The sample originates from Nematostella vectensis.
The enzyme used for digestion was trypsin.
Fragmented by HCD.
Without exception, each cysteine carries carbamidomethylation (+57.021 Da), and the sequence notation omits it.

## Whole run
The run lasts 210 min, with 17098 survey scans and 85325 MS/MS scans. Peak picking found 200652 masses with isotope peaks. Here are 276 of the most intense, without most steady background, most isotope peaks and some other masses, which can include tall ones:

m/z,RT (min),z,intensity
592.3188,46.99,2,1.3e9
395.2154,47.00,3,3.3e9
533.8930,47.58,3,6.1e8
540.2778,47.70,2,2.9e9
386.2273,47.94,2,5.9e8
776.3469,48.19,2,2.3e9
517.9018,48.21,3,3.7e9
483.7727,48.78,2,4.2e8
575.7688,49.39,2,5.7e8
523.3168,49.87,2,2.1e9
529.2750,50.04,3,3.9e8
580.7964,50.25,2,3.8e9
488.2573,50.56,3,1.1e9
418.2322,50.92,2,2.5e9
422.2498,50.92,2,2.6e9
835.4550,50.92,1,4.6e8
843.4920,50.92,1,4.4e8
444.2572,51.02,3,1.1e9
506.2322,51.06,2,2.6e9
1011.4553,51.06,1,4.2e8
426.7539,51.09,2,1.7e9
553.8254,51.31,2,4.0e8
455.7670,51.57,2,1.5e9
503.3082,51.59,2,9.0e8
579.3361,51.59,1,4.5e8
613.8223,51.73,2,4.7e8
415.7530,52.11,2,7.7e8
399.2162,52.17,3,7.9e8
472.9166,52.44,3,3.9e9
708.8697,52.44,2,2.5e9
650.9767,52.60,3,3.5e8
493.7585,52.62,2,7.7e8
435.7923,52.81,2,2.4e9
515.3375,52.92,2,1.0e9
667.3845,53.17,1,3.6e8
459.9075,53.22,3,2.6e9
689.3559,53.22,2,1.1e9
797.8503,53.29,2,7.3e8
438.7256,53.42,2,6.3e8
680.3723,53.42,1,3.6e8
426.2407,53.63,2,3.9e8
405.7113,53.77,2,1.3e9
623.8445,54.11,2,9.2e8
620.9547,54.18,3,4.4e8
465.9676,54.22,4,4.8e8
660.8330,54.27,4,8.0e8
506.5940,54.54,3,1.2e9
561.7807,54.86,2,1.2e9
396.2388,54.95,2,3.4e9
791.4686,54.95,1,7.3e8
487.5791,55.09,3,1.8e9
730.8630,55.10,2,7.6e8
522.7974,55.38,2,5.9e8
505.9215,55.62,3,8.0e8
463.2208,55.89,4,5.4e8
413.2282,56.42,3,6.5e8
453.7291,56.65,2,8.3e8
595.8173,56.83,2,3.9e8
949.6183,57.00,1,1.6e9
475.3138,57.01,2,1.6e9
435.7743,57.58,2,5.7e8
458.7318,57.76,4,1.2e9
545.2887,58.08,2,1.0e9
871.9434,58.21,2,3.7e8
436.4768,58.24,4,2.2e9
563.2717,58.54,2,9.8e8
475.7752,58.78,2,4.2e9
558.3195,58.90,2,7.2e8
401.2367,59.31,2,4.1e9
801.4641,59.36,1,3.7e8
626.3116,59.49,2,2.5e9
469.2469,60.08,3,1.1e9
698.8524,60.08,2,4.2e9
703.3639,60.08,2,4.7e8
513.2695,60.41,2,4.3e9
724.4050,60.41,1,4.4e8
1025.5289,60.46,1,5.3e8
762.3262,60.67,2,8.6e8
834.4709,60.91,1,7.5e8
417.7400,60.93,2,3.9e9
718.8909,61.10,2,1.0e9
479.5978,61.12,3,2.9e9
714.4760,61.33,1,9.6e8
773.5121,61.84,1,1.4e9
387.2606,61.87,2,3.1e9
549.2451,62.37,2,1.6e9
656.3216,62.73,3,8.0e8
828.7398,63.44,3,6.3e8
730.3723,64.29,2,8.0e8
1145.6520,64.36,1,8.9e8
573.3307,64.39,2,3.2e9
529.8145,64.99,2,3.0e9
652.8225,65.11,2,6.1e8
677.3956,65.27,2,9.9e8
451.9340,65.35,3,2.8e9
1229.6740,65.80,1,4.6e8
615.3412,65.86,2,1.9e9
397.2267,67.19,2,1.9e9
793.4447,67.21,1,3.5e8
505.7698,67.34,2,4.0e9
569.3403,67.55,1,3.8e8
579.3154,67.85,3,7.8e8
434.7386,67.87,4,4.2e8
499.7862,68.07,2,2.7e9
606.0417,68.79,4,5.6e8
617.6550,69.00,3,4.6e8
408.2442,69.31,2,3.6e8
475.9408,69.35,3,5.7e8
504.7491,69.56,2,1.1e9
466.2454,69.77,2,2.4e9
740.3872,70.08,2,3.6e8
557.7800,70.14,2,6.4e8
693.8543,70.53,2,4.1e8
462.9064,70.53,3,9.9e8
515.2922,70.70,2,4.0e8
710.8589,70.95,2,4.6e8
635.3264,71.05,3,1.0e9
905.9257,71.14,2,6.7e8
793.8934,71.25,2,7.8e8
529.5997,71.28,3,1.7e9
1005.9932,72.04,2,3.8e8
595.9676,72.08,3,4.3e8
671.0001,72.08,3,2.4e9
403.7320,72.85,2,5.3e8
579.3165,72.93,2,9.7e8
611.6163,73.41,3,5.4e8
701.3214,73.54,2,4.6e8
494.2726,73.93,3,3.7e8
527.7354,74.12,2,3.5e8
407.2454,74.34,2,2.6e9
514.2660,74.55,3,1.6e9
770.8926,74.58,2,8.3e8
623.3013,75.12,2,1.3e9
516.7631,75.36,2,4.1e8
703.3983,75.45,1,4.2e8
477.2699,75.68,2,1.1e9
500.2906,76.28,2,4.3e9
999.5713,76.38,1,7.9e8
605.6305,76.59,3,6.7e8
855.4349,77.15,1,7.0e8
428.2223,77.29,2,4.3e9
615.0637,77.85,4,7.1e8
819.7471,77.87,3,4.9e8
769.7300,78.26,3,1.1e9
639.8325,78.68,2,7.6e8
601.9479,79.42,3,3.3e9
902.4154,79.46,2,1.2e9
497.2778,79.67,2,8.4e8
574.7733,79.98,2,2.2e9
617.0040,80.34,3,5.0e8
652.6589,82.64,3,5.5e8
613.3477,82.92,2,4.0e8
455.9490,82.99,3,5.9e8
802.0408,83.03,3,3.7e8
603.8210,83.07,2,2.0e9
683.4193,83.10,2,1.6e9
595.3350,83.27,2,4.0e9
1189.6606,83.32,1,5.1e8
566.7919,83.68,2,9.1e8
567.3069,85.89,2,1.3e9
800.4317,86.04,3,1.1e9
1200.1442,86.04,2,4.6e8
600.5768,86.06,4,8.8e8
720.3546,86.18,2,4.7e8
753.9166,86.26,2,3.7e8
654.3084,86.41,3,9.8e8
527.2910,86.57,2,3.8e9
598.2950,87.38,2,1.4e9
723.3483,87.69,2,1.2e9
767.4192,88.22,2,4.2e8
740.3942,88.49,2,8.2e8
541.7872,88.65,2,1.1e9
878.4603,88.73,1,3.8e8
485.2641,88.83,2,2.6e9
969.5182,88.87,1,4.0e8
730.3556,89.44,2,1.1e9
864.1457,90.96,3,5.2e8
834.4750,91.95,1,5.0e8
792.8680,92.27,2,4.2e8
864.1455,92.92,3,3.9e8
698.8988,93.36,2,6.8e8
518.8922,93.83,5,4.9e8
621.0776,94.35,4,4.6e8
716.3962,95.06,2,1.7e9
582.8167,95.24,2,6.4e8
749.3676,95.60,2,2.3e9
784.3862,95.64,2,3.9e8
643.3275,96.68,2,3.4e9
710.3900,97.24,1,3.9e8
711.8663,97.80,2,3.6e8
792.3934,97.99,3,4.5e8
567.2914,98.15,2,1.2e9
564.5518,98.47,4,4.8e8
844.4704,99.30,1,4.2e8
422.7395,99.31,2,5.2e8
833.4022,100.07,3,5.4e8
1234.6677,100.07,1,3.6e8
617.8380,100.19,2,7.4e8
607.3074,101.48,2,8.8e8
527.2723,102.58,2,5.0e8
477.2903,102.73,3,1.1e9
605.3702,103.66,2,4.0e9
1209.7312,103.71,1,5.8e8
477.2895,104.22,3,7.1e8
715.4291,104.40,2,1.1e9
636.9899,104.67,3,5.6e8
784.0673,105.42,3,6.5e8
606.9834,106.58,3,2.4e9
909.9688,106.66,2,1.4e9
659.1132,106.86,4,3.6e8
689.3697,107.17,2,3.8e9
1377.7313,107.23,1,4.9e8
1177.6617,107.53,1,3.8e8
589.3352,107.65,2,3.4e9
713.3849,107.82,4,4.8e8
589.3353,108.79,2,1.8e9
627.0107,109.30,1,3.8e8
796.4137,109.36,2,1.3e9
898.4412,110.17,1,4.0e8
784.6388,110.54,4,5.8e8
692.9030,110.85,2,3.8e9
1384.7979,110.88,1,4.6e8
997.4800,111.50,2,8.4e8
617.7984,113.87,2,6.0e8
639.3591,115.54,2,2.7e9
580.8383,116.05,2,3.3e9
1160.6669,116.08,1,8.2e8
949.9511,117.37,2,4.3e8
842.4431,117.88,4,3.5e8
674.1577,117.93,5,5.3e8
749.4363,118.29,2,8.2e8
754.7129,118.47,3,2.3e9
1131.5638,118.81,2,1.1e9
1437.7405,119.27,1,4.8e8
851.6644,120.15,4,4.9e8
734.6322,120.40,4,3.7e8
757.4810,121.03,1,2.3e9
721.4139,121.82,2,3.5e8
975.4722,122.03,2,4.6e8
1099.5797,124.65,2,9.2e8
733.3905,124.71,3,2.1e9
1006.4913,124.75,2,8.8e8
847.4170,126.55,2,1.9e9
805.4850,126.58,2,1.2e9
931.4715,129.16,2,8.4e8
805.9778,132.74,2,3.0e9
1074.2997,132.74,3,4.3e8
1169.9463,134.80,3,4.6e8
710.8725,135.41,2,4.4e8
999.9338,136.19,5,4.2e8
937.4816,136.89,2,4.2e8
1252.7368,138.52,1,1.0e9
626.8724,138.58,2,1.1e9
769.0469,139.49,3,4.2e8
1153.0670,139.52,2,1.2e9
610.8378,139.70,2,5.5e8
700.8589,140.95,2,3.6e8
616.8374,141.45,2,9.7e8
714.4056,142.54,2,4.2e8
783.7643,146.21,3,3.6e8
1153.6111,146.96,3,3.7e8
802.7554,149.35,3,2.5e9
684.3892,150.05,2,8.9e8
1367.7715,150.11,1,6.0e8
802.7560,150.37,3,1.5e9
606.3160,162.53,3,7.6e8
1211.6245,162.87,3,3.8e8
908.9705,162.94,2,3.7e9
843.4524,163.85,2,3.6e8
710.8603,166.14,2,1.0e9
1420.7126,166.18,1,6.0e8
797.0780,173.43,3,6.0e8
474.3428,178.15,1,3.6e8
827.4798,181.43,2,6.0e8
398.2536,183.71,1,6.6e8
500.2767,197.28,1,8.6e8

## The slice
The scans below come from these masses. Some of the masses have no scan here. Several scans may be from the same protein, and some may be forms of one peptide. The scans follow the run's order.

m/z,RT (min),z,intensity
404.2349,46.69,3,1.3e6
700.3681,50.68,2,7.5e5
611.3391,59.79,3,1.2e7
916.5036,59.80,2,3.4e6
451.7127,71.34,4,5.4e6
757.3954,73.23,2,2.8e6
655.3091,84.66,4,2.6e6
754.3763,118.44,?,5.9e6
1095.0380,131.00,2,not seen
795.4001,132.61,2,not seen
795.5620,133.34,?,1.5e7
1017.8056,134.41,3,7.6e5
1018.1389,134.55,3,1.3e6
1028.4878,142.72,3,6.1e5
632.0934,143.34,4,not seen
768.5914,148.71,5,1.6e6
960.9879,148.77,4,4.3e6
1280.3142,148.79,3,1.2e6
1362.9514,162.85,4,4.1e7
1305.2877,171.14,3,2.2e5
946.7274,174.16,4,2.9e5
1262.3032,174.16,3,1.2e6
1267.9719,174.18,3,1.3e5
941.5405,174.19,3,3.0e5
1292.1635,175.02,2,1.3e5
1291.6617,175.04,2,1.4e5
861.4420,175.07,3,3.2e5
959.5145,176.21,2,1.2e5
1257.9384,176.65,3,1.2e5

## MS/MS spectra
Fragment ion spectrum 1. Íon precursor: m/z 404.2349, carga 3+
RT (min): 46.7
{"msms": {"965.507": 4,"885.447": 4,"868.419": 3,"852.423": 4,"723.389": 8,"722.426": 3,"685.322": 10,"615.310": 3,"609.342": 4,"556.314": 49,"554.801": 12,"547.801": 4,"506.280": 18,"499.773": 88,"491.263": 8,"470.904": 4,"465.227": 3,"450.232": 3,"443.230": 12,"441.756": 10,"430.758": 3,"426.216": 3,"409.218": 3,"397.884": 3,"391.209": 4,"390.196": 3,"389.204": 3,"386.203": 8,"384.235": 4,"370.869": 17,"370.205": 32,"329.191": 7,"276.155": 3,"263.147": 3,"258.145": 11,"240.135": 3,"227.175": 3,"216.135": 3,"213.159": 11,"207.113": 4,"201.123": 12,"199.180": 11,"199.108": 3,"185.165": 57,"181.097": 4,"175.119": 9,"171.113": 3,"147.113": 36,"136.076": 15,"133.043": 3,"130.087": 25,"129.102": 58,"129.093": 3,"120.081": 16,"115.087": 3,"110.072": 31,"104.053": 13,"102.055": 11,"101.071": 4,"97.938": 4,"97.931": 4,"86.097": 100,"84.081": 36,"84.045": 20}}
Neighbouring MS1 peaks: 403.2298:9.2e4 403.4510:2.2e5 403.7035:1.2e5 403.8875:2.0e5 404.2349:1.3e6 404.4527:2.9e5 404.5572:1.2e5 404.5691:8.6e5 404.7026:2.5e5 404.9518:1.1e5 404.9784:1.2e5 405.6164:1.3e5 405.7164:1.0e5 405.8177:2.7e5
Interpretation: VLLNRPQNEK (near certain, 99%)
Protein: Iodotyrosine deiodinase (v1g105379, A7S5D9)
Fragment matches: 86.097 L/I immonium, 499.773 y8++, 129.102 y1-H2O+, 185.165 a2+, 556.314 y9++, 147.113 y1+, 84.081 K-NH3 immonium, 130.087 y1-NH3+, 84.045 E-H2O immonium, 443.230 y7++, 199.180 int. LL-CO, 213.159 b2+, 258.145 y2-H2O+, 102.055 E immonium, 491.263 y8-NH3++, 547.801 y9-NH3++, 384.235 int. LNR, 101.071 Q immonium, 885.447 y7+, 227.175 int. LL, 276.155 y2+, 615.310 y5+, 390.196 y3+, 868.419 y7-NH3+

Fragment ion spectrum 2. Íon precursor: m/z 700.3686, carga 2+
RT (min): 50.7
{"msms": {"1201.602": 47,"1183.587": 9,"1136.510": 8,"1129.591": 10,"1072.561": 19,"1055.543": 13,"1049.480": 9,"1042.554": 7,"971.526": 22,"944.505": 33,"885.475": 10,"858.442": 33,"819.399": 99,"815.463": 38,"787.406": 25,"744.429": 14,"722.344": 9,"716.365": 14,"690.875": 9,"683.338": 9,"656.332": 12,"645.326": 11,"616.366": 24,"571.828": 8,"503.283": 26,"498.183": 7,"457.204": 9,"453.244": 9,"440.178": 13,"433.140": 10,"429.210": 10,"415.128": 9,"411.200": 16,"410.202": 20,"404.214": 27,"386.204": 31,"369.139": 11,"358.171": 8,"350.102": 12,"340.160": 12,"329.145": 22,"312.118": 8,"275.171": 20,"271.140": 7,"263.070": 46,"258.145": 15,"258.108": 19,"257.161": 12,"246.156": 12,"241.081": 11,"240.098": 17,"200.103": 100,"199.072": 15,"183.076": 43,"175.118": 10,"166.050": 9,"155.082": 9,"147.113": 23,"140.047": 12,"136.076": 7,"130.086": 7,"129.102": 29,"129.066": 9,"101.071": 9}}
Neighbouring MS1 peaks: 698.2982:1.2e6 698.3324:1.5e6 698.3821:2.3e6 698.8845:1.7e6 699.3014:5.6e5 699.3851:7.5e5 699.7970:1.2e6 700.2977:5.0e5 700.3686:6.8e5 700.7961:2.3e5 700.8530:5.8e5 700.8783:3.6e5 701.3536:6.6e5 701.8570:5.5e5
Interpretation: GAAASAIAAANQQQK (near certain, 99%)
Protein: Uncharacterized protein (NEMVEDRAFT_v1g178940, A7RK66)
Fragment matches: 200.103 b3+, 858.442 y8+, 386.204 y3-NH3+, 129.102 y1-H2O+, 787.406 y7+, 147.113 y1+, 971.526 y9+, 275.171 y2+, 411.200 b6-H2O+, 258.145 y2-NH3+, 716.365 y6+, 340.160 b5-H2O+, 257.161 y2-H2O+, 645.326 y5+, 1129.591 y11+, 429.210 b6+, 101.071 a2+, 129.066 b2+, 358.171 b5+, 271.140 b4+, 130.086 y1-NH3+, 1042.554 y10+

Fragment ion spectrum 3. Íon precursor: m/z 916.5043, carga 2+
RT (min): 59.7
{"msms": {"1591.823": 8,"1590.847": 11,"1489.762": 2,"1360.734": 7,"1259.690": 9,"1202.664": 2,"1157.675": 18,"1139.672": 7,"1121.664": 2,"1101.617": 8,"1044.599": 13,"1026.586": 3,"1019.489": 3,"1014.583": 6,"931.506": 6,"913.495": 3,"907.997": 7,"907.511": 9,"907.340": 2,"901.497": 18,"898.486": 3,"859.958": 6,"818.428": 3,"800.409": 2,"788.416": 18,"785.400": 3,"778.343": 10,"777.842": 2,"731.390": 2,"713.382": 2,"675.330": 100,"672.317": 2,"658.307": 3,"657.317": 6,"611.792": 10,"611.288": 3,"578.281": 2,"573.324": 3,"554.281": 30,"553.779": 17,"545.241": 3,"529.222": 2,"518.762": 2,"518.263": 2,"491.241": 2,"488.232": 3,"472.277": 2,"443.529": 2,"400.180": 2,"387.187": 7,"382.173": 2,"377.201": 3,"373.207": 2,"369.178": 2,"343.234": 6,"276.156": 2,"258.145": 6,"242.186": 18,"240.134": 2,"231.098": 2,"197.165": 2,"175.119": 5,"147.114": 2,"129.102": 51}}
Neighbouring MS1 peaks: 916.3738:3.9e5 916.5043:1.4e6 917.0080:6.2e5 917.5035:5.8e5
Interpretation: AHFYRLLPKSVDVMR (very likely, 90%)
Protein: Uncharacterized protein (NEMVEDRAFT_v1g203626, A7RXJ1)
Fragment matches: 675.330 b5+, 1157.675 y10+, 788.416 b6+, 901.497 b7+, 1044.599 y9+, 907.511 p-H2O++, 907.997 p-NH3++, 1139.672 y10-H2O+, 657.317 b5-H2O+, 931.506 y8+, 175.119 y1+, 1026.586 y9-H2O+, 658.307 b5-NH3+, 913.495 y8-H2O+

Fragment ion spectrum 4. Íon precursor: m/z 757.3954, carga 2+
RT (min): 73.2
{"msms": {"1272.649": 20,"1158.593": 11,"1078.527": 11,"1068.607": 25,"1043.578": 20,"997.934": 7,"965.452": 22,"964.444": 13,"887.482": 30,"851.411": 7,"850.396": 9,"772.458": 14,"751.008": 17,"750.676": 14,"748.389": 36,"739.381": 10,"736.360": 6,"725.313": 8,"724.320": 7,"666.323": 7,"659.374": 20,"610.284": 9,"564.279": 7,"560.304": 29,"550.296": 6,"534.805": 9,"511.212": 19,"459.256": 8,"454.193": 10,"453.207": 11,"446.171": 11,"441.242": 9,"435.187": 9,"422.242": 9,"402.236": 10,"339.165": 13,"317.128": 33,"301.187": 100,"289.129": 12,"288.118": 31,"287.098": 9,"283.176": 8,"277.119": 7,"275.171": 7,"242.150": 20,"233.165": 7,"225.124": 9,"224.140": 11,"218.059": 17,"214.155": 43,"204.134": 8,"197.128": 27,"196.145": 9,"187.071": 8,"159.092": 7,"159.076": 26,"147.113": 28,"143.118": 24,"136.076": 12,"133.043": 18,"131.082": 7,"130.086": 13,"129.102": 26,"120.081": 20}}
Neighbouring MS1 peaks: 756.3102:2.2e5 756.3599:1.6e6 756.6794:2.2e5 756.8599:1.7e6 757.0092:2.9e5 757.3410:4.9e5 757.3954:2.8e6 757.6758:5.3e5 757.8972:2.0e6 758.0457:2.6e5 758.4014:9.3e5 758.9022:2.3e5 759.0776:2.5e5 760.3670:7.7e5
Interpretation: QLNDGVDIVTGTPGK (near certain, 99%)
Protein: ATP-dependent RNA helicase (NEMVEDRAFT_v1g199320, A7RMK9)
Fragment matches: 301.187 y3+, 214.155 a2+, 748.389 p-H2O++, 887.482 y9+, 560.304 y6+, 147.113 y1+, 129.102 y1-H2O+, 159.076 int. TG, 659.374 y7+, 242.150 b2+, 1272.649 y13+, 1043.578 y11+, 511.212 b5-NH3+, 772.458 y8+, 339.165 b3-NH3+, 130.086 y1-NH3+, 453.207 b4-H2O+, 224.140 b2-H2O+, 1158.593 y12+, 402.236 y4+, 454.193 b4-NH3+, 225.124 b2-NH3+, 441.242 y5-H2O+, 610.284 b6-NH3+, 287.098 int. NDG, 204.134 y2+, 725.313 b7-NH3+, 459.256 y5+, 283.176 y3-H2O+, 724.320 b7-H2O+, 131.082 int. TG-CO

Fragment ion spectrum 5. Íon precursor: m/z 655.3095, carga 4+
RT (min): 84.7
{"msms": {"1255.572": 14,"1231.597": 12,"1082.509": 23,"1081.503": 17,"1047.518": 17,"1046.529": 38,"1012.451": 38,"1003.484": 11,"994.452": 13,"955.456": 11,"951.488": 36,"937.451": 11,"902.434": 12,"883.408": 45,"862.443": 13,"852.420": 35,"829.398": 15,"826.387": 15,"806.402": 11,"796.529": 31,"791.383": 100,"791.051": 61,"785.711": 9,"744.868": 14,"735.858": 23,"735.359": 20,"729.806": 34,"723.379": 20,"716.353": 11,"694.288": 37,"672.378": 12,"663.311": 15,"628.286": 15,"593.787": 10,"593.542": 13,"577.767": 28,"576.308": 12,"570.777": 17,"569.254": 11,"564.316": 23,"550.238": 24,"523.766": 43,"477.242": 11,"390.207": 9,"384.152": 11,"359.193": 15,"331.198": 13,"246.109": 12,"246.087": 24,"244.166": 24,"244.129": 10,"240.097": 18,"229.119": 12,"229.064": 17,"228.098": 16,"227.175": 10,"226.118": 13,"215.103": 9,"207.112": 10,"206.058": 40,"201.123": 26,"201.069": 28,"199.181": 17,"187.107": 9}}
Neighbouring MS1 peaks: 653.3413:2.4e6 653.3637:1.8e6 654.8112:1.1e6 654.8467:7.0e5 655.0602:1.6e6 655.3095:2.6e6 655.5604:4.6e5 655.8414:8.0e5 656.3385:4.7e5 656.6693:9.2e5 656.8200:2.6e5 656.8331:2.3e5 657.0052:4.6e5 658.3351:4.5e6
Interpretation: MNPFDRGDTLTIDKEGYLCQSR as its M+2 isotope (very likely, 85%)
Protein: ATP-dependent RNA helicase (NEMVEDRAFT_v1g199320, A7RMK9)
Fragment matches: 791.383 y20+++ iso1, 791.051 y20+++, 883.408 y7+, 1012.451 y8+, 246.087 b2+, 550.238 y4+, 735.858 y12++ iso1, 735.359 y12++, 229.064 b2-NH3+, 570.777 y9++, 628.286 y10++, 826.387 y6+, 1255.572 y10+, 994.452 y8-H2O+, 593.542 y20++++, 390.207 y3+

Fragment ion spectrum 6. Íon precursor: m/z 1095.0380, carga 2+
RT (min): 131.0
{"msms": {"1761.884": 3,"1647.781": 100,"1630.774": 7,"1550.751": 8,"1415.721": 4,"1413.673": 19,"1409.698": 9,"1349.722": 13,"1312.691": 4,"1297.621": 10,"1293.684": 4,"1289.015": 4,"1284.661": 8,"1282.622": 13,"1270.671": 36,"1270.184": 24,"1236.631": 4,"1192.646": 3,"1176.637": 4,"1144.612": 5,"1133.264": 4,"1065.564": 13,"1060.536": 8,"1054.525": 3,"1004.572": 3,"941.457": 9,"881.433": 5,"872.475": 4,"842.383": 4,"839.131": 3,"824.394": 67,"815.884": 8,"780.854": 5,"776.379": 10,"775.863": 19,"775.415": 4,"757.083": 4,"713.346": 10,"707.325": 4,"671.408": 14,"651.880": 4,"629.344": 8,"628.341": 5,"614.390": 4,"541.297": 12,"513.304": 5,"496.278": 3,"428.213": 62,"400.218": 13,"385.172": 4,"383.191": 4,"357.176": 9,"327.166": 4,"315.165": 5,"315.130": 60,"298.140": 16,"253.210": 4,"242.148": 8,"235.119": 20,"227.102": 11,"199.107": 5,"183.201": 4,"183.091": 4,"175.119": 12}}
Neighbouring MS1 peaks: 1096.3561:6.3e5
Interpretation: ADQLIPHMNNIVEYMLMR as its M+1 isotope (near certain, 99%)
Protein: Importin N-terminal domain-containing protein (NEMVEDRAFT_v1g243273, A7S6U9)
Fragment matches: 1647.781 y13+, 824.394 y13++, 428.213 b4+, 315.130 b3+, 235.119 int. PH, 775.863 y12++, 1413.673 y11+, 400.218 a4+, 1282.622 y10+, 175.119 y1+, 541.297 b5+, 713.346 y5+, 941.457 y7+, 357.176 int. DQL, 242.148 int. QL, 1550.751 y12+, 815.884 y13-NH3++, 1630.774 y13-NH3+, 513.304 a5+, 775.415 b7+, 842.383 y6+, 707.325 y11++, 1054.525 y8+

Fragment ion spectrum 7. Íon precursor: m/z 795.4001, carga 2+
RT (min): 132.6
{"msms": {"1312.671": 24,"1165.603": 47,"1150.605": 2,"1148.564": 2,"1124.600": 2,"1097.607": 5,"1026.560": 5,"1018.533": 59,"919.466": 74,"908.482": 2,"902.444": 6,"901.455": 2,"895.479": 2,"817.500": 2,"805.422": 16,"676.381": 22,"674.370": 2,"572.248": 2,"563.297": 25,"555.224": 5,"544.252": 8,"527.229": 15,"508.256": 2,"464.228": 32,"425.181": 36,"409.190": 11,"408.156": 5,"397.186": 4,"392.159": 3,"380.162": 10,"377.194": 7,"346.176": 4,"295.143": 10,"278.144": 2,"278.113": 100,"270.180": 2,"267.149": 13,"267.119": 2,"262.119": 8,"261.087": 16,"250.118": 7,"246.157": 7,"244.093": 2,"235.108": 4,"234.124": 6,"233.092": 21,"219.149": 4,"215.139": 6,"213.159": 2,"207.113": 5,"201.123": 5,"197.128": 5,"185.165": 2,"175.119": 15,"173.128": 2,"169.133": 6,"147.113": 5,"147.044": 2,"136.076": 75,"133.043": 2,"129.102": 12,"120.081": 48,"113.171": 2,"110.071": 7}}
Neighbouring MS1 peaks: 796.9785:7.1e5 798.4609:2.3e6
Interpretation: YNFFVNELVSMAR (very likely, 90%)
Protein: Methyltransferase domain-containing protein (NEMVEDRAFT_v1g248028, A7SY09)
Fragment matches: 278.113 b2+, 136.076 Y immonium, 919.466 y8+, 1018.533 y9+, 120.081 F immonium, 1165.603 y10+, 425.181 b3+, 464.228 y4+, 563.297 y5+, 1312.671 y11+, 676.381 y6+, 261.087 b2-NH3+, 805.422 y7+, 175.119 y1+, 267.149 int. FF-CO, 409.190 int. NFF, 295.143 int. FF, 544.252 a4+, 262.119 int. NF, 250.118 a2+, 377.194 y3+, 246.157 y2+, 902.444 y8-NH3+, 234.124 int. NF-CO, 555.224 b4-NH3+, 408.156 b3-NH3+, 397.186 a3+, 572.248 b4+, 508.256 int. NFFV, 213.159 int. LV, 185.165 int. LV-CO, 244.093 int. NE, 901.455 y8-H2O+

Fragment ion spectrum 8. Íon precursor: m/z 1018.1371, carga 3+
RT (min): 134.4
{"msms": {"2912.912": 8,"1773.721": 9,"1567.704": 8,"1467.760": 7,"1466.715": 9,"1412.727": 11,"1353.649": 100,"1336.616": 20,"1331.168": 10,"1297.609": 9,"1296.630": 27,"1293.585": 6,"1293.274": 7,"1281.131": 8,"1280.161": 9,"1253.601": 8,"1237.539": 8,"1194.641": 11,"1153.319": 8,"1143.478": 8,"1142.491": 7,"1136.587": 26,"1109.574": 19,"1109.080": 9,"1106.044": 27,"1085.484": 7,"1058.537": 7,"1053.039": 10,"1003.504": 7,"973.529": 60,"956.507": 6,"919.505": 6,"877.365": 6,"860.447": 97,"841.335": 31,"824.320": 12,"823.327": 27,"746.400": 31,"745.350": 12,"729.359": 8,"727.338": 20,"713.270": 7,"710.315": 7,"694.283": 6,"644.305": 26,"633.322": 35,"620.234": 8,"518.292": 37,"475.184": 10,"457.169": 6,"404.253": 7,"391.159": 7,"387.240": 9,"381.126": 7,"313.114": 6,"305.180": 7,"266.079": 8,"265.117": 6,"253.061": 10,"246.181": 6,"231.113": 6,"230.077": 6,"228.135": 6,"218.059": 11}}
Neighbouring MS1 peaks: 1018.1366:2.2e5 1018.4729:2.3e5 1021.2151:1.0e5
Interpretation: QFDTYGEPFGINDTIGCYINLDNGTVK as its M+1 isotope (near certain, 98%)
Protein: ATP-dependent RNA helicase (NEMVEDRAFT_v1g199320, A7RMK9)
Fragment matches: 1353.649 y12+, 860.447 y8+, 973.529 y9+, 518.292 y5+, 633.322 y6+, 841.335 b7+, 746.400 y7+, 823.327 b7-H2O+, 1106.044 y20++, 1296.630 y11+, 1136.587 y10+, 644.305 int. PFGIND, 1336.616 y12-NH3+, 824.320 b7-NH3+, 218.059 int. GC, 475.184 b4-NH3+, 1466.715 y13+, 1237.539 b11-H2O+, 404.253 y4+, 1142.491 b10+, 391.159 b3+, 230.077 int. ND, 246.181 y2+, 228.135 int. IN, 265.117 int. TY, 694.283 b6-H2O+, 956.507 y9-NH3+

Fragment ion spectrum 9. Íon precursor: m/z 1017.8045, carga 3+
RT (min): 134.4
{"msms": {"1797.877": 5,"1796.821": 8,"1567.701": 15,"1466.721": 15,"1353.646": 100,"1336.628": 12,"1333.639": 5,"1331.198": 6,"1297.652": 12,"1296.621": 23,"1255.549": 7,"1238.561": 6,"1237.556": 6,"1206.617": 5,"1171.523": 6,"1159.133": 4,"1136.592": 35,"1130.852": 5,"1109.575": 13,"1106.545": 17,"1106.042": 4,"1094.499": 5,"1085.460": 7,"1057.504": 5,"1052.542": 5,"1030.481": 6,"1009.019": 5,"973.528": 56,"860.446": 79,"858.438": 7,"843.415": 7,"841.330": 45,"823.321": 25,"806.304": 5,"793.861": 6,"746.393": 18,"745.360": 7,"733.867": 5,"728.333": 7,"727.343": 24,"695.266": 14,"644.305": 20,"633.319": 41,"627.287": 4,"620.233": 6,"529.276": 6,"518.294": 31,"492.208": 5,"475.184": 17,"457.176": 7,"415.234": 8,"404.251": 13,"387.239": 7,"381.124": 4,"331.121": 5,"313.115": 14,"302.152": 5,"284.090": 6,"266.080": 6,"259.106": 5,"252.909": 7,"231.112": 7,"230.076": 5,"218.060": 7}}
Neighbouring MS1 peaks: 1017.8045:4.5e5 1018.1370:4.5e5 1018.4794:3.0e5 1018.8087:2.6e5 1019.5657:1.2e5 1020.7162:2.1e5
Interpretation: QFDTYGEPFGINDTIGCYINLDNGTVK (near certain, 99%)
Protein: ATP-dependent RNA helicase (NEMVEDRAFT_v1g199320, A7RMK9)
Fragment matches: 1353.646 y12+, 860.446 y8+, 973.528 y9+, 841.330 b7+, 633.319 y6+, 1136.592 y10+, 518.294 y5+, 823.321 b7-H2O+, 1296.621 y11+, 644.305 int. PFGIND, 746.393 y7+, 475.184 b4-NH3+, 1466.721 y13+, 695.266 b6-NH3+, 313.115 int. NDT-H2O, 404.251 y4+, 1336.628 y12-NH3+, 1796.821 y16+, 415.234 int. PFGI, 218.060 int. GC, 1255.549 b11+, 843.415 y8-NH3+, 1085.460 b9+, 1238.561 b11-H2O+ iso1, 1237.556 b11-H2O+, 529.276 int. PFGIN, 1057.504 y19++, 230.076 int. ND, 302.152 int. PFG, 259.106 b2-NH3+, 733.867 y13++, 492.208 b4+, 331.121 int. NDT, 381.124 int. GCY, 1106.042 y20++

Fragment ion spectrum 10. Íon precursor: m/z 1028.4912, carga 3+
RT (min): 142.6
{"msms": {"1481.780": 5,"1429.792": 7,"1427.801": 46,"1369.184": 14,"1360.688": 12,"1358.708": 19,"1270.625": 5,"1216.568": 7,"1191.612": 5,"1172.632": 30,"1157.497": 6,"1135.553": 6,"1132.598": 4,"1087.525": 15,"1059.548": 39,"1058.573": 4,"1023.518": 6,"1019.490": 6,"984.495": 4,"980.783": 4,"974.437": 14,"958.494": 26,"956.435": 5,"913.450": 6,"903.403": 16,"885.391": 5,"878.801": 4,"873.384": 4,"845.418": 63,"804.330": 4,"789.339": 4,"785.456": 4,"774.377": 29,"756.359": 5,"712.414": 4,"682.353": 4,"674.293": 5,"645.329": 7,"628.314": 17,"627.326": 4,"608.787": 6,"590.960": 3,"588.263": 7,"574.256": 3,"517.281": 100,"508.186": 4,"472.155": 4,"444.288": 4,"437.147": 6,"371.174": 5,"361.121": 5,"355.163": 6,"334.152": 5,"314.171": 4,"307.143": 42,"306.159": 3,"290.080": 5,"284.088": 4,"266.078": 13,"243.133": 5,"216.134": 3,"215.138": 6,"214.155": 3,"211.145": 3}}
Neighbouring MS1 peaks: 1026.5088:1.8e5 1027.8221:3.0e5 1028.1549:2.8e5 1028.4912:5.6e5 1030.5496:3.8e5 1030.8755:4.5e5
Interpretation: TQDKDESVALEACEFWLTLAEQPICK as its M+2 isotope (near certain, 99%)
Protein: Importin N-terminal domain-containing protein (NEMVEDRAFT_v1g243273, A7S6U9)
Fragment matches: 517.281 y4+, 845.418 y7+, 307.143 y2+, 1059.548 y9+, 1172.632 y10+, 774.377 y6+, 958.494 y8+, 1358.708 y11+, 628.314 y5-NH3+, 903.403 b8+, 1087.525 b10+, 1369.184 y23++, 974.437 b9+, 1216.568 b11+, 645.329 y5+, 588.263 b5+, 355.163 int. EQP, 608.787 b11++, 437.147 int. CEF, 215.138 int. LT, 371.174 int. PIC, 956.435 b9-H2O+, 885.391 b8-H2O+, 290.080 int. CE, 756.359 y6-H2O+, 334.152 int. FW, 243.133 int. LE, 804.330 b7+, 314.171 int. ALE, 508.186 int. ACEF, 306.159 int. FW-CO, 211.145 int. PI

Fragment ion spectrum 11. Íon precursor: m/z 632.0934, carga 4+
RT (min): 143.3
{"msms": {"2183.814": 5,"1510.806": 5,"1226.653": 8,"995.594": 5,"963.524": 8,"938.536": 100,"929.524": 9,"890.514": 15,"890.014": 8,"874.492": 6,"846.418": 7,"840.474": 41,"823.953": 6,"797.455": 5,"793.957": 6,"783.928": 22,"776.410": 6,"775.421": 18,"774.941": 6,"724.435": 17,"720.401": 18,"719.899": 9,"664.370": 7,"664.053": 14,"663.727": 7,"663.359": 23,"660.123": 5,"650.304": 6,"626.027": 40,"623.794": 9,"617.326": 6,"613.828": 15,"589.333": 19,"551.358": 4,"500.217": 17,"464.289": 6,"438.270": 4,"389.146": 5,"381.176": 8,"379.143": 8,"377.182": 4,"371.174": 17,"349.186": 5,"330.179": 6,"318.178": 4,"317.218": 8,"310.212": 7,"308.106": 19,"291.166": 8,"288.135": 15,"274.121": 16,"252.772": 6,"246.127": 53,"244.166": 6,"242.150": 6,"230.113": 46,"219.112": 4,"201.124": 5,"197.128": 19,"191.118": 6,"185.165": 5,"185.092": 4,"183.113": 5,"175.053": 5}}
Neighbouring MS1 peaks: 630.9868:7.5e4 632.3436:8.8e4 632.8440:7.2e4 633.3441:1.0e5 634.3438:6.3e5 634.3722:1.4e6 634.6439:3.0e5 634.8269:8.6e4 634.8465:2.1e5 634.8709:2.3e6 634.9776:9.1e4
Interpretation: TGAFCLPVIQIVHETIRDALSGK (near certain, 99%)
Protein: ATP-dependent RNA helicase (NEMVEDRAFT_v1g199320, A7RMK9)
Fragment matches: 938.536 y17++, 246.127 int. CL-CO, 230.113 b3+, 840.474 y15++, 626.027 y17+++, 663.359 y12++, 783.928 y14++, 197.128 int. PV, 308.106 int. FC, 775.421 y14-NH3++, 371.174 int. CLP, 274.121 int. CL, 613.828 y11++, 890.514 y16++ iso1, 719.899 y13++, 929.524 y17-H2O++, 291.166 y3+, 379.143 int. AFC, 1226.653 y11+, 890.014 y16++, 846.418 b8+, 310.212 int. LPV, 663.727 y18+++, 191.118 int. AF-CO, 650.304 b6+, 242.150 int. IQ, 201.124 int. LS, 183.113 int. LS-H2O, 349.186 a4+, 377.182 b4+, 219.112 int. AF, 438.270 int. PVIQ, 551.358 int. PVIQI

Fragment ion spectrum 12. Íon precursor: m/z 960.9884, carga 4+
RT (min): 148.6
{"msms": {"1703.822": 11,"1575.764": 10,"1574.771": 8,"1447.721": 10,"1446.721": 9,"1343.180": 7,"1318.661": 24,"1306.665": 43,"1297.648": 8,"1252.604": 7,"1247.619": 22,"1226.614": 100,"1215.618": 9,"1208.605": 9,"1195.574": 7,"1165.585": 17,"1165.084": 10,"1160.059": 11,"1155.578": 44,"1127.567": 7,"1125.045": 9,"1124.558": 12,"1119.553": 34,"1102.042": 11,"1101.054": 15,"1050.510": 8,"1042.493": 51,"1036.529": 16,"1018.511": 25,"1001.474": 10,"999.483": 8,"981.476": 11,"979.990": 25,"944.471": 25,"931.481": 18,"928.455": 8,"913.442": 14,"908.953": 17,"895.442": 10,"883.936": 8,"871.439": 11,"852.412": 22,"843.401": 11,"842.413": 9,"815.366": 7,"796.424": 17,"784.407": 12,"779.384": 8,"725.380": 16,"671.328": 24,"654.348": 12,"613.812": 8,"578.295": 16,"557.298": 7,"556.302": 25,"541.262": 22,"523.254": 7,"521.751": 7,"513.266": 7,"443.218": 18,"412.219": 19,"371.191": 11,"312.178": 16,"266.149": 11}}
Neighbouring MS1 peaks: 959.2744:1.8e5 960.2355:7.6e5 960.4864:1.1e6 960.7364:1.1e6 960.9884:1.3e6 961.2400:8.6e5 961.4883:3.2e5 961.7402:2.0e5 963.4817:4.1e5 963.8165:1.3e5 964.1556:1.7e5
Interpretation: GAVFQTHTAELAPSVQELAALEQQAQTSFIDLMHR as its M+3 isotope (near certain, 99%)
Protein: ATP-dependent RNA helicase (NEMVEDRAFT_v1g199320, A7RMK9)
Fragment matches: 1226.614 b12+, 1042.493 b10+, 1155.578 b11+, 1306.665 y23++, 1119.553 y9+, 944.471 y16++, 979.990 y17++, 1018.511 y8+, 556.302 y4+, 1318.661 y11+, 671.328 y5+, 1247.619 y10+, 541.262 int. PSVQE, 852.412 y14++, 412.219 int. PSVQ, 443.218 y3+, 931.481 y7+, 908.953 y15++, 1165.585 y20++ iso1, 1036.529 y18++, 312.178 y2+, 578.295 b11++, 1101.054 y19++, 784.407 y6+, 654.348 int. PSVQEL, 1703.822 y14+, 843.401 y14-H2O++, 371.191 b7++, 871.439 y23+++, 1165.084 y20++, 895.442 b9-H2O+, 1575.764 y13+ iso1, 1447.721 y12+ iso1, 842.413 b8+, 1446.721 y12+, 1208.605 b12-H2O+, 613.812 b12++, 883.936 b17++, 779.384 y13-NH3++, 1574.771 y13+, 1297.648 y23-H2O++, 521.751 b10++

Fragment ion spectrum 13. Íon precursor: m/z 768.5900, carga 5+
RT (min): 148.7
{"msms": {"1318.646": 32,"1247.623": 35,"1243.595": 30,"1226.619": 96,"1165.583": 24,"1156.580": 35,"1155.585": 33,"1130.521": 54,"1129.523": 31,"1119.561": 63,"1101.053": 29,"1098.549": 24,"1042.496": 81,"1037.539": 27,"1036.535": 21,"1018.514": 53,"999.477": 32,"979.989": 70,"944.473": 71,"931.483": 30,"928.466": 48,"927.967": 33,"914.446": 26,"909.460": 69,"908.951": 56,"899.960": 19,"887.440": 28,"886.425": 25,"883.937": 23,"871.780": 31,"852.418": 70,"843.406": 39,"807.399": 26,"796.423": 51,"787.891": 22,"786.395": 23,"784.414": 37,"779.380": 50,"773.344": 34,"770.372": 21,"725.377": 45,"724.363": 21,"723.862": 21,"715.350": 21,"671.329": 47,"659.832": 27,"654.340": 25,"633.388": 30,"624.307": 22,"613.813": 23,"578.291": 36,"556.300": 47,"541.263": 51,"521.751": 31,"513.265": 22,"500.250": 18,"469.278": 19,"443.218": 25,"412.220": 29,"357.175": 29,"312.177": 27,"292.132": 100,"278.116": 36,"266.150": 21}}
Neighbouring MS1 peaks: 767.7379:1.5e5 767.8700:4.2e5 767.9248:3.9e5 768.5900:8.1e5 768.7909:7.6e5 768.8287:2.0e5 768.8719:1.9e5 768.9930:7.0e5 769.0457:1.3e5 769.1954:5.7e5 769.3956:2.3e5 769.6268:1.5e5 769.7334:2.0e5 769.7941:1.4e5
Interpretation: GAVFQTHTAELAPSVQELAALEQQAQTSFIDLMHR as its M+1 isotope (very likely, 90%)
Protein: ATP-dependent RNA helicase (NEMVEDRAFT_v1g199320, A7RMK9)
Fragment matches: 1226.619 b12+, 1042.496 b10+, 944.473 y16++, 852.418 y14++, 979.989 y17++, 909.460 y15++ iso1, 1119.561 y9+, 908.951 y15++, 1018.514 y8+, 541.263 int. PSVQE, 779.380 y13-NH3++, 671.329 y5+, 556.300 y4+, 843.406 y14-H2O++, 784.414 y6+, 578.291 b11++, 1247.623 y10+, 1156.580 y20-NH3++, 1155.585 b11+, 1318.646 y11+, 521.751 b10++, 931.483 y7+, 1101.053 y19++, 412.220 int. PSVQ, 357.175 int. VQE, 312.177 y2+, 659.832 y11++, 914.446 y7-NH3+, 443.218 y3+, 883.937 b17++, 613.813 b12++, 787.891 y13++, 624.307 y10++, 724.363 y12++ iso1, 715.350 y12-NH3++, 1036.535 y18++, 723.862 y12++

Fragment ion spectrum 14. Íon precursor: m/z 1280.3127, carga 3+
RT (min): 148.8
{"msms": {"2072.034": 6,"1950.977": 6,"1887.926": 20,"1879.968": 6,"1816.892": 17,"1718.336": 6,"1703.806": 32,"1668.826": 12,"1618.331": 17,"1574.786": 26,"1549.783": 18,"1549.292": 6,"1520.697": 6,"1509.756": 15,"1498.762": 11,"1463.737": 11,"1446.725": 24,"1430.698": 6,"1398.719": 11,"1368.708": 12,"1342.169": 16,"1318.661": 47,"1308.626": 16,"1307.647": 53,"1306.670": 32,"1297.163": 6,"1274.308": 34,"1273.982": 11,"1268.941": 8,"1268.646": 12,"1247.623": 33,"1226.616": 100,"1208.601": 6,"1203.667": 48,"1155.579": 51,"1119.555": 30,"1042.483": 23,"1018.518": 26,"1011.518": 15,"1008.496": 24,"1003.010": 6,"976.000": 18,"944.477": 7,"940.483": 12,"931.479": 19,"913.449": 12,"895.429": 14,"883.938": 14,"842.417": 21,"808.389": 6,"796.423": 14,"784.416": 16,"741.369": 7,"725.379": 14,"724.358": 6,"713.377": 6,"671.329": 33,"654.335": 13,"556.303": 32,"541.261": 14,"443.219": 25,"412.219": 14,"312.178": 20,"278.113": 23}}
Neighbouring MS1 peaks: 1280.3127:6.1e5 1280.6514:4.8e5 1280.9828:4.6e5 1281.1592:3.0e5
Interpretation: GAVFQTHTAELAPSVQELAALEQQAQTSFIDLMHR as its M+1 isotope (near certain, 99%)
Protein: ATP-dependent RNA helicase (NEMVEDRAFT_v1g199320, A7RMK9)
Fragment matches: 1226.616 b12+, 1155.579 b11+, 1318.661 y11+, 1274.308 p-NH3+++, 671.329 y5+, 1247.623 y10+, 556.303 y4+, 1703.806 y14+, 1306.670 y23++, 1119.555 y9+, 1018.518 y8+, 1574.786 y13+, 443.219 y3+, 1446.725 y12+, 1042.483 b10+, 842.417 b8+, 312.178 y2+, 1887.926 y16+, 931.479 y7+, 1549.783 y28++ iso1, 976.000 b19++, 1816.892 y15+, 1342.169 y24++, 784.416 y6+, 1509.756 b15+, 1011.518 b20++, 412.219 int. PSVQ, 883.938 b17++, 895.429 b9-H2O+, 541.261 int. PSVQE, 940.483 b18++, 913.449 b9+, 1273.982 p-H2O+++, 1498.762 y27++, 1398.719 y25++, 944.477 y16++, 741.369 b7+, 1879.968 b18+, 1549.292 y28++, 1208.601 b12-H2O+, 713.377 a7+, 1003.010 b20-NH3++, 1950.977 b19+, 2072.034 y18+

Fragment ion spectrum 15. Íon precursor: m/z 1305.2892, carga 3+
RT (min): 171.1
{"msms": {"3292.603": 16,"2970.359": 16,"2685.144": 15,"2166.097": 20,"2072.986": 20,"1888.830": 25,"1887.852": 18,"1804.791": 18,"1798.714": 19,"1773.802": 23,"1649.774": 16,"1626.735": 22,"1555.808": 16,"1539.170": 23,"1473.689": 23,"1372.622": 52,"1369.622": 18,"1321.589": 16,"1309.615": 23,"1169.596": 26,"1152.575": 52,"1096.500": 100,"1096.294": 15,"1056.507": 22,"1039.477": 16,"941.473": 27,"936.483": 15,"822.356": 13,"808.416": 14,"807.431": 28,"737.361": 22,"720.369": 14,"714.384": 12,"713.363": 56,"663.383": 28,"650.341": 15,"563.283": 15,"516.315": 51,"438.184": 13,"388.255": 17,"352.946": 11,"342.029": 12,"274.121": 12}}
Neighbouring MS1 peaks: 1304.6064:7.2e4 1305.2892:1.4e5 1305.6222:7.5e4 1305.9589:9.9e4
Interpretation: GDLTNWQQLLPTLCQLLDSEDYNVCEGSFGALQK as its M+1 isotope (very likely, 90%)
Protein: Importin N-terminal domain-containing protein (NEMVEDRAFT_v1g243273, A7S6U9)
Fragment matches: 1096.500 y10+, 713.363 int. PTLCQL, 1372.622 y24++, 1152.575 b10-NH3+, 516.315 y5+, 807.431 y8+, 663.383 y6+, 1169.596 b10+, 1309.615 y12+, 1056.507 b9+, 388.255 y3+, 1039.477 b9-NH3+, 936.483 y9+, 274.121 int. LC

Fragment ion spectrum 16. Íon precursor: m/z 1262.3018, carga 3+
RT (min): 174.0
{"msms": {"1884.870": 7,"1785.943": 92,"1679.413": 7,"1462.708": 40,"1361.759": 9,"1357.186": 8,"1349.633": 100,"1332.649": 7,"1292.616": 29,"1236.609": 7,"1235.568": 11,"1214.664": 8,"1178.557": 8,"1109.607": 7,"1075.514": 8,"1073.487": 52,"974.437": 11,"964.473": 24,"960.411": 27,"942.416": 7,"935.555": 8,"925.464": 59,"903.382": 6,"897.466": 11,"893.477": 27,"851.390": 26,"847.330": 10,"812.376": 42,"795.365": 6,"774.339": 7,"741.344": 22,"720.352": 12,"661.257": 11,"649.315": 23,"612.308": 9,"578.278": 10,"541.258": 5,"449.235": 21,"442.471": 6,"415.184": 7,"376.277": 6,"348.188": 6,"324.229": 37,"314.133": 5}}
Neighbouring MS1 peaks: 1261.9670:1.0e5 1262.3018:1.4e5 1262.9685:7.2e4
Interpretation: AVEDMDWLLPTDVQAEAIPLILGGGDVLMAAETGSGK as its M+2 isotope (near certain, 98%)
Protein: ATP-dependent RNA helicase (NEMVEDRAFT_v1g199320, A7RMK9)
Fragment matches: 1349.633 y15+, 1785.943 y19+, 1073.487 b9+, 1462.708 y16+, 324.229 int. LLP, 1292.616 y14+, 893.477 y19++, 960.411 b8+, 851.390 y9+, 964.473 y10+, 649.315 y7+, 449.235 y5+, 720.352 y8+, 661.257 b6+, 847.330 b7+, 578.278 y6+, 1884.870 b17+, 415.184 b4+, 348.188 y4+, 541.258 int. PTDVQ, 314.133 int. PTD

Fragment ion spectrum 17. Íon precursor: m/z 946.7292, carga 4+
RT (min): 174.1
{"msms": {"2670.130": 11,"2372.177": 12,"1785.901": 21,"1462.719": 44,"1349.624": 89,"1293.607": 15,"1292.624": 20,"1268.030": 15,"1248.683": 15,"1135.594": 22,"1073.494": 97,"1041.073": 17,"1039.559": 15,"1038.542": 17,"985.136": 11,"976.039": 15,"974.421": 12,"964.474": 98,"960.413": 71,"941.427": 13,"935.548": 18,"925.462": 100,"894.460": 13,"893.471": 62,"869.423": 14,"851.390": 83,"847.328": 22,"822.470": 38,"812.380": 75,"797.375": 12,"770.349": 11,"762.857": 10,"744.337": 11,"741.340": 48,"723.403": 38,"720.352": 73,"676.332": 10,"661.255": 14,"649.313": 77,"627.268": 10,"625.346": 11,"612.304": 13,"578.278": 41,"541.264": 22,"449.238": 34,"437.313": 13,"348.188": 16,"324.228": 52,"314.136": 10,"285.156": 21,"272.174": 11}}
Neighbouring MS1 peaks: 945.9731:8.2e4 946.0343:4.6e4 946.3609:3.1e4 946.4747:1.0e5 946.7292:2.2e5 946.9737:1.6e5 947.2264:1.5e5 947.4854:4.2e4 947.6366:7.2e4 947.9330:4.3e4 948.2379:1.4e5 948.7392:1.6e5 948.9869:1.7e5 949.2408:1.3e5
Interpretation: AVEDMDWLLPTDVQAEAIPLILGGGDVLMAAETGSGK as its M+1 isotope (very likely, 90%)
Protein: ATP-dependent RNA helicase (NEMVEDRAFT_v1g199320, A7RMK9)
Fragment matches: 964.474 y10+, 1073.494 b9+, 1349.624 y15+, 851.390 y9+, 649.313 y7+, 720.352 y8+, 960.413 b8+, 893.471 y19++, 324.228 int. LLP, 1462.719 y16+, 578.278 y6+, 449.238 y5+, 541.264 int. PTDVQ, 847.328 b7+, 285.156 int. LGGG, 1292.624 y14+, 348.188 y4+, 661.255 b6+, 437.313 int. IPLI, 314.136 int. PTD

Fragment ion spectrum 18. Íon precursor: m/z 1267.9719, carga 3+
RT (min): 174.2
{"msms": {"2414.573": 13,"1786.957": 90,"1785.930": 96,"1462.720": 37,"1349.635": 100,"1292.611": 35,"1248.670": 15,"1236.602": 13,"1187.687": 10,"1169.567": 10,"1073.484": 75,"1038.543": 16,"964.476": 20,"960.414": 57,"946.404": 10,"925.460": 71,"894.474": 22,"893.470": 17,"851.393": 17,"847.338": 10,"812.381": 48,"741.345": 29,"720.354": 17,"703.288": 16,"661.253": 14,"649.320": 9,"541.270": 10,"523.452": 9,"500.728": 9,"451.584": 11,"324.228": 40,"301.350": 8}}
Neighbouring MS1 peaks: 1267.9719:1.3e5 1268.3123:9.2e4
Interpretation: AVEDMDWLLP[Oxidation]TDVQAEAIPLILGGGDVLMAAETGSGK as its M+3 isotope (very likely, 90%)
Protein: ATP-dependent RNA helicase (NEMVEDRAFT_v1g199320, A7RMK9)
Fragment matches: 1349.635 y15+, 1785.930 y19+, 1073.484 b9+, 960.414 b8+, 324.228 int. IPL, 1462.720 y16+, 1292.611 y14+, 964.476 y10+, 893.470 y19++, 720.354 y8+, 851.393 y9+, 661.253 b6+, 847.338 b7+, 649.320 y7+

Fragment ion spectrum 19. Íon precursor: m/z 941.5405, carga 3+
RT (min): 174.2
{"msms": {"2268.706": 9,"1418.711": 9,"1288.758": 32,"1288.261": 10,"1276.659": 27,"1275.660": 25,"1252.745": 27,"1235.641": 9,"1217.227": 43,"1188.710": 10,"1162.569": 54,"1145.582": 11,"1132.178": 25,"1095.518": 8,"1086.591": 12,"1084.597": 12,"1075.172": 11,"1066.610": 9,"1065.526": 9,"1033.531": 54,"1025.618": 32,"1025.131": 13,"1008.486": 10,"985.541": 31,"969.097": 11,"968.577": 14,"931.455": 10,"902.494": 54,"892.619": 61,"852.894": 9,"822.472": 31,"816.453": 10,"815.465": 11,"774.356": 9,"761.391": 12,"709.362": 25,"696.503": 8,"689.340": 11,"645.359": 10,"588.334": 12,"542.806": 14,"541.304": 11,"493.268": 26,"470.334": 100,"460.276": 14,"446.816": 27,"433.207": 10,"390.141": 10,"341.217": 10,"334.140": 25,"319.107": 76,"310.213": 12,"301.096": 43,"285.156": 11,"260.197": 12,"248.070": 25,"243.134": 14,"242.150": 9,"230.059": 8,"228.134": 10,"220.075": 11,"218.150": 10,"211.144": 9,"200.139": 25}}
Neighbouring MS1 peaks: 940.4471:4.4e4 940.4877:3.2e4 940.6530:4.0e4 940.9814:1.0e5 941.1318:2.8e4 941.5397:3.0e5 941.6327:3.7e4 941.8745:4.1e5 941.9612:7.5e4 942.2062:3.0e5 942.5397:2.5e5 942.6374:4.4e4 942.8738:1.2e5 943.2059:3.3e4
Interpretation: CSAAGLDVLANVFRDDLLPVLLPILK (very likely, 90%)
Protein: Importin N-terminal domain-containing protein (NEMVEDRAFT_v1g243273, A7S6U9)
Fragment matches: 470.334 y4+, 319.107 b3+, 892.619 y8+, 301.096 b3-H2O+, 1217.227 y22++, 1252.745 y23++, 446.816 y8++, 1132.178 y20++, 248.070 b2+, 968.577 y17++, 1025.131 y18++, 310.213 int. LPV, 260.197 y2+, 285.156 int. ANV, 220.075 a2+, 390.141 b4+, 1288.261 y24++, 1188.710 y21++, 242.150 int. AGL, 852.894 b16++, 774.356 b8+, 211.144 int. LP, 230.059 b2-H2O+, 696.503 y6+

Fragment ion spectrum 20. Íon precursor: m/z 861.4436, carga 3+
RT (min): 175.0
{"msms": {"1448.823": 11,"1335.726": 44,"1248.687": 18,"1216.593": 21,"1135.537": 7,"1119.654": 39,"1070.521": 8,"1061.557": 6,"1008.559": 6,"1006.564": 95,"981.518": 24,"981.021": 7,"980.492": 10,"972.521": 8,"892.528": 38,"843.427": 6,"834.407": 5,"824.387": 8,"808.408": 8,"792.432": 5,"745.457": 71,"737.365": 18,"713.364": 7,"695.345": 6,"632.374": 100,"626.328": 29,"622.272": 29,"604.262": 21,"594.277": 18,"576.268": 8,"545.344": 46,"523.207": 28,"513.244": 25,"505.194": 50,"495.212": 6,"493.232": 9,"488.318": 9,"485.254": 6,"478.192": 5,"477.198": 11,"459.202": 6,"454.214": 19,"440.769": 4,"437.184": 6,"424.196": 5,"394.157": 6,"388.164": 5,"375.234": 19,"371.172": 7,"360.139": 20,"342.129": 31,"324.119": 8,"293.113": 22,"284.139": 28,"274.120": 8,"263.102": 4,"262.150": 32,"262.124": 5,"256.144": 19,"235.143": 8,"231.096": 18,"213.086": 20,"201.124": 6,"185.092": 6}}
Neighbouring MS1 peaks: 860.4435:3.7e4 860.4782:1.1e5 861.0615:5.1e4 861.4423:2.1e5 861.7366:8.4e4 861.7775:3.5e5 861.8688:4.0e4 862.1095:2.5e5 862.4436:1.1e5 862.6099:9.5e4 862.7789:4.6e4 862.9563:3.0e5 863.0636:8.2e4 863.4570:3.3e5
Interpretation: ETEYVPWSAALSEINFISGLLSR (near certain, 99%)
Protein: Aminopeptidase (NEMVEDRAFT_v1g179195, A7RL33)
Fragment matches: 632.374 y6+, 1006.564 y9+, 745.457 y7+, 505.194 b4-H2O+, 545.344 y5+, 1335.726 y12+, 1119.654 y10+, 892.528 y8+, 262.150 y2+, 342.129 b3-H2O+, 626.328 int. PWSAAL, 622.272 b5+, 284.139 int. PW, 523.207 b4+, 513.244 int. PWSAA, 293.113 int. EY, 604.262 b5-H2O+, 360.139 b3+, 213.086 b2-H2O+, 375.234 y3+, 256.144 int. PW-CO, 1248.687 y11+, 231.096 b2+, 594.277 a5+, 1448.823 y13+, 488.318 y4+, 493.232 int. TEYV, 972.521 y18-NH3++, 274.120 int. WS, 981.021 y18++, 371.172 int. PWS, 201.124 int. LS, 495.212 a4+, 394.157 int. TEY

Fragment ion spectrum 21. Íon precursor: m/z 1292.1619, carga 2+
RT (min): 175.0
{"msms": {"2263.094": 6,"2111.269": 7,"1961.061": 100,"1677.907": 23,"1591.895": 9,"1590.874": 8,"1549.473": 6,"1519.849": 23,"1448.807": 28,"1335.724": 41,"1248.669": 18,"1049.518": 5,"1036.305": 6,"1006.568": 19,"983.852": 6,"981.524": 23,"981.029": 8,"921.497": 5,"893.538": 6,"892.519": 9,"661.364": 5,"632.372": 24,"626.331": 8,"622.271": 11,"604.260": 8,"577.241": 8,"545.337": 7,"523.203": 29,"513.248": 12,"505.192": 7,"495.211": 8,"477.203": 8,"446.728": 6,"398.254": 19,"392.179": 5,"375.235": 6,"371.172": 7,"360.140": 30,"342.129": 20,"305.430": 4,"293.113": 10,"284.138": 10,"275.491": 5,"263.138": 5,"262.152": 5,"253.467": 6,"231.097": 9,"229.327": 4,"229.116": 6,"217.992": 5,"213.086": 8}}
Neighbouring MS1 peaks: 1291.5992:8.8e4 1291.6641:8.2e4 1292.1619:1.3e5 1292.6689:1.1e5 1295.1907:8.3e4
Interpretation: ETEYVPWSAALSEINFISGLLSR as its M+1 isotope (near certain, 99%)
Protein: Aminopeptidase (NEMVEDRAFT_v1g179195, A7RL33)
Fragment matches: 1961.061 y18+, 1335.724 y12+, 360.140 b3+, 523.203 b4+, 1448.807 y13+, 632.372 y6+, 981.524 y18++ iso1, 1677.907 y16+, 1519.849 y14+, 342.129 b3-H2O+, 1006.568 y9+, 513.248 int. PWSAA, 622.271 b5+, 284.138 int. PW, 293.113 int. EY, 231.097 b2+, 892.519 y8+, 495.211 a4+, 604.260 b5-H2O+, 213.086 b2-H2O+, 626.331 int. PWSAAL, 1590.874 y15+, 981.029 y18++, 505.192 b4-H2O+, 371.172 int. PWS, 545.337 y5+, 375.235 y3+, 392.179 int. EYV, 262.152 y2+, 263.138 int. YV

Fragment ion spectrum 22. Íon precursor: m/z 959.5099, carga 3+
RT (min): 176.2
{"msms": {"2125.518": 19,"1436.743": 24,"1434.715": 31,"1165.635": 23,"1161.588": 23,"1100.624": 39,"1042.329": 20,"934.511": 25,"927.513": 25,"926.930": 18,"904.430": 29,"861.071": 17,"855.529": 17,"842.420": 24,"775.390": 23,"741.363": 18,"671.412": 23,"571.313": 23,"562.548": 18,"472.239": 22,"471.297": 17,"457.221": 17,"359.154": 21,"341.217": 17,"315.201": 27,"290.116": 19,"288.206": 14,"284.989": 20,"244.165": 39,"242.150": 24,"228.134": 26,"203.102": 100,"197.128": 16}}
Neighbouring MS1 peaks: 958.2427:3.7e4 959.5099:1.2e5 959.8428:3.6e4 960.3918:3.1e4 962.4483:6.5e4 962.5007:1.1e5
Interpretation: MSAWGPLVTCGIFAATLSSALASLVGAPK (very likely, 90%)
Protein: Solute carrier family 12 member 2 (NEMVEDRAFT_v1g104399, A7S4G9)
Fragment matches: 1100.624 y12+, 244.165 y2+, 315.201 y3+, 228.134 int. VGA, 842.420 b8+, 671.412 y7+, 290.116 b3+, 341.217 int. LVGA, 855.529 y9+, 471.297 y5+

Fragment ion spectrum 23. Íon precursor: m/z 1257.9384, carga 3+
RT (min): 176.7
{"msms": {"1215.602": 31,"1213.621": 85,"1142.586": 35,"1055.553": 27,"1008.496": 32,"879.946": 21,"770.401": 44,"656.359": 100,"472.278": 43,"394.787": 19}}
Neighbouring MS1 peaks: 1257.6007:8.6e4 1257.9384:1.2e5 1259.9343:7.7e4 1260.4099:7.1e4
Interpretation: GICSMIGANPGGVVQDFIFFCDAVASWVNPSPDLK as its M+3 isotope (toss-up, 55%)
Protein: Importin N-terminal domain-containing protein (NEMVEDRAFT_v1g243273, A7S6U9), if the peptide is right
Fragment matches: 656.359 y6+, 1213.621 y11+, 770.401 y7+, 472.278 y4+, 1142.586 y10+, 1055.553 y9+

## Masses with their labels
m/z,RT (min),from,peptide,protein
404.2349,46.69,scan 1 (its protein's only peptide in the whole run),VLLNRPQNEK,v1g105379 (rests on one peptide)
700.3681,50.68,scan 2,GAAASAIAAANQQQK,Uncharacterized protein (A7RK66)
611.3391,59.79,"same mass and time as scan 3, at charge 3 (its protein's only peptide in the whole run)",AHFYRLLPKSVDVMR,Uncharacterized protein (A7RXJ1) (rests on one peptide)
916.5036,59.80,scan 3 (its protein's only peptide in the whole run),AHFYRLLPKSVDVMR,Uncharacterized protein (A7RXJ1) (rests on one peptide)
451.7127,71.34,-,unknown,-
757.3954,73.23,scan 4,QLNDGVDIVTGTPGK,ATP-dependent RNA helicase (A7RMK9)
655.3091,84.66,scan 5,MNPFDRGDTLTIDKEGYLCQSR as its M+2 isotope,ATP-dependent RNA helicase (A7RMK9)
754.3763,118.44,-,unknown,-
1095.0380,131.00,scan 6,ADQLIPHMNNIVEYMLMR as its M+1 isotope,Importin N-terminal domain-containing protein (A7S6U9)
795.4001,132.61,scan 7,YNFFVNELVSMAR,Methyltransferase domain-containing protein (A7SY09)
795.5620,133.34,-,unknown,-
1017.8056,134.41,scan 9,QFDTYGEPFGINDTIGCYINLDNGTVK,ATP-dependent RNA helicase (A7RMK9)
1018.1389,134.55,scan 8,QFDTYGEPFGINDTIGCYINLDNGTVK as its M+1 isotope,ATP-dependent RNA helicase (A7RMK9)
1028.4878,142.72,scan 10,TQDKDESVALEACEFWLTLAEQPICK as its M+2 isotope,Importin N-terminal domain-containing protein (A7S6U9)
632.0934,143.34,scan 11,TGAFCLPVIQIVHETIRDALSGK,ATP-dependent RNA helicase (A7RMK9)
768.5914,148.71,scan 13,GAVFQTHTAELAPSVQELAALEQQAQTSFIDLMHR as its M+1 isotope,ATP-dependent RNA helicase (A7RMK9)
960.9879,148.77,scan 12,GAVFQTHTAELAPSVQELAALEQQAQTSFIDLMHR as its M+3 isotope,ATP-dependent RNA helicase (A7RMK9)
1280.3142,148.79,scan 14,GAVFQTHTAELAPSVQELAALEQQAQTSFIDLMHR as its M+1 isotope,ATP-dependent RNA helicase (A7RMK9)
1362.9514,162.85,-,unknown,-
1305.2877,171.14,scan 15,GDLTNWQQLLPTLCQLLDSEDYNVCEGSFGALQK as its M+1 isotope,Importin N-terminal domain-containing protein (A7S6U9)
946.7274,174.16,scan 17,AVEDMDWLLPTDVQAEAIPLILGGGDVLMAAETGSGK as its M+1 isotope,ATP-dependent RNA helicase (A7RMK9)
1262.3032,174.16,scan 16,AVEDMDWLLPTDVQAEAIPLILGGGDVLMAAETGSGK as its M+2 isotope,ATP-dependent RNA helicase (A7RMK9)
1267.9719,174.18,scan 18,AVEDMDWLLP[Oxidation]TDVQAEAIPLILGGGDVLMAAETGSGK as its M+3 isotope,ATP-dependent RNA helicase (A7RMK9)
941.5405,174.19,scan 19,CSAAGLDVLANVFRDDLLPVLLPILK,Importin N-terminal domain-containing protein (A7S6U9)
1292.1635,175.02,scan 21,ETEYVPWSAALSEINFISGLLSR as its M+1 isotope,Aminopeptidase (A7RL33)
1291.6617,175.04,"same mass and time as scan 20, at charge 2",ETEYVPWSAALSEINFISGLLSR,Aminopeptidase (A7RL33)
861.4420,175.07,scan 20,ETEYVPWSAALSEINFISGLLSR,Aminopeptidase (A7RL33)
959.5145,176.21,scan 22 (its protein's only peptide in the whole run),MSAWGPLVTCGIFAATLSSALASLVGAPK,Solute carrier family 12 member 2 (A7S4G9) (rests on one peptide)
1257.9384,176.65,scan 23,GICSMIGANPGGVVQDFIFFCDAVASWVNPSPDLK as its M+3 isotope (uncertain),"Importin N-terminal domain-containing protein (A7S6U9), if the peptide is right"

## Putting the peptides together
- Scans 4, 5, 8, 9, 11, 12, 13, 14, 16, 17 and 18: 6 peptides of ATP-dependent RNA helicase (NEMVEDRAFT_v1g199320, A7RMK9). These scans cover residues 17-76, 91-112, 191-217, 349-363 and 827-861 of its 867 residues.
- Scans 6, 10, 15 and 19: 4 peptides of Importin N-terminal domain-containing protein (NEMVEDRAFT_v1g243273, A7S6U9). These scans cover residues 119-152, 245-288 and 374-399 of its 886 residues. Scan 23 may belong here too.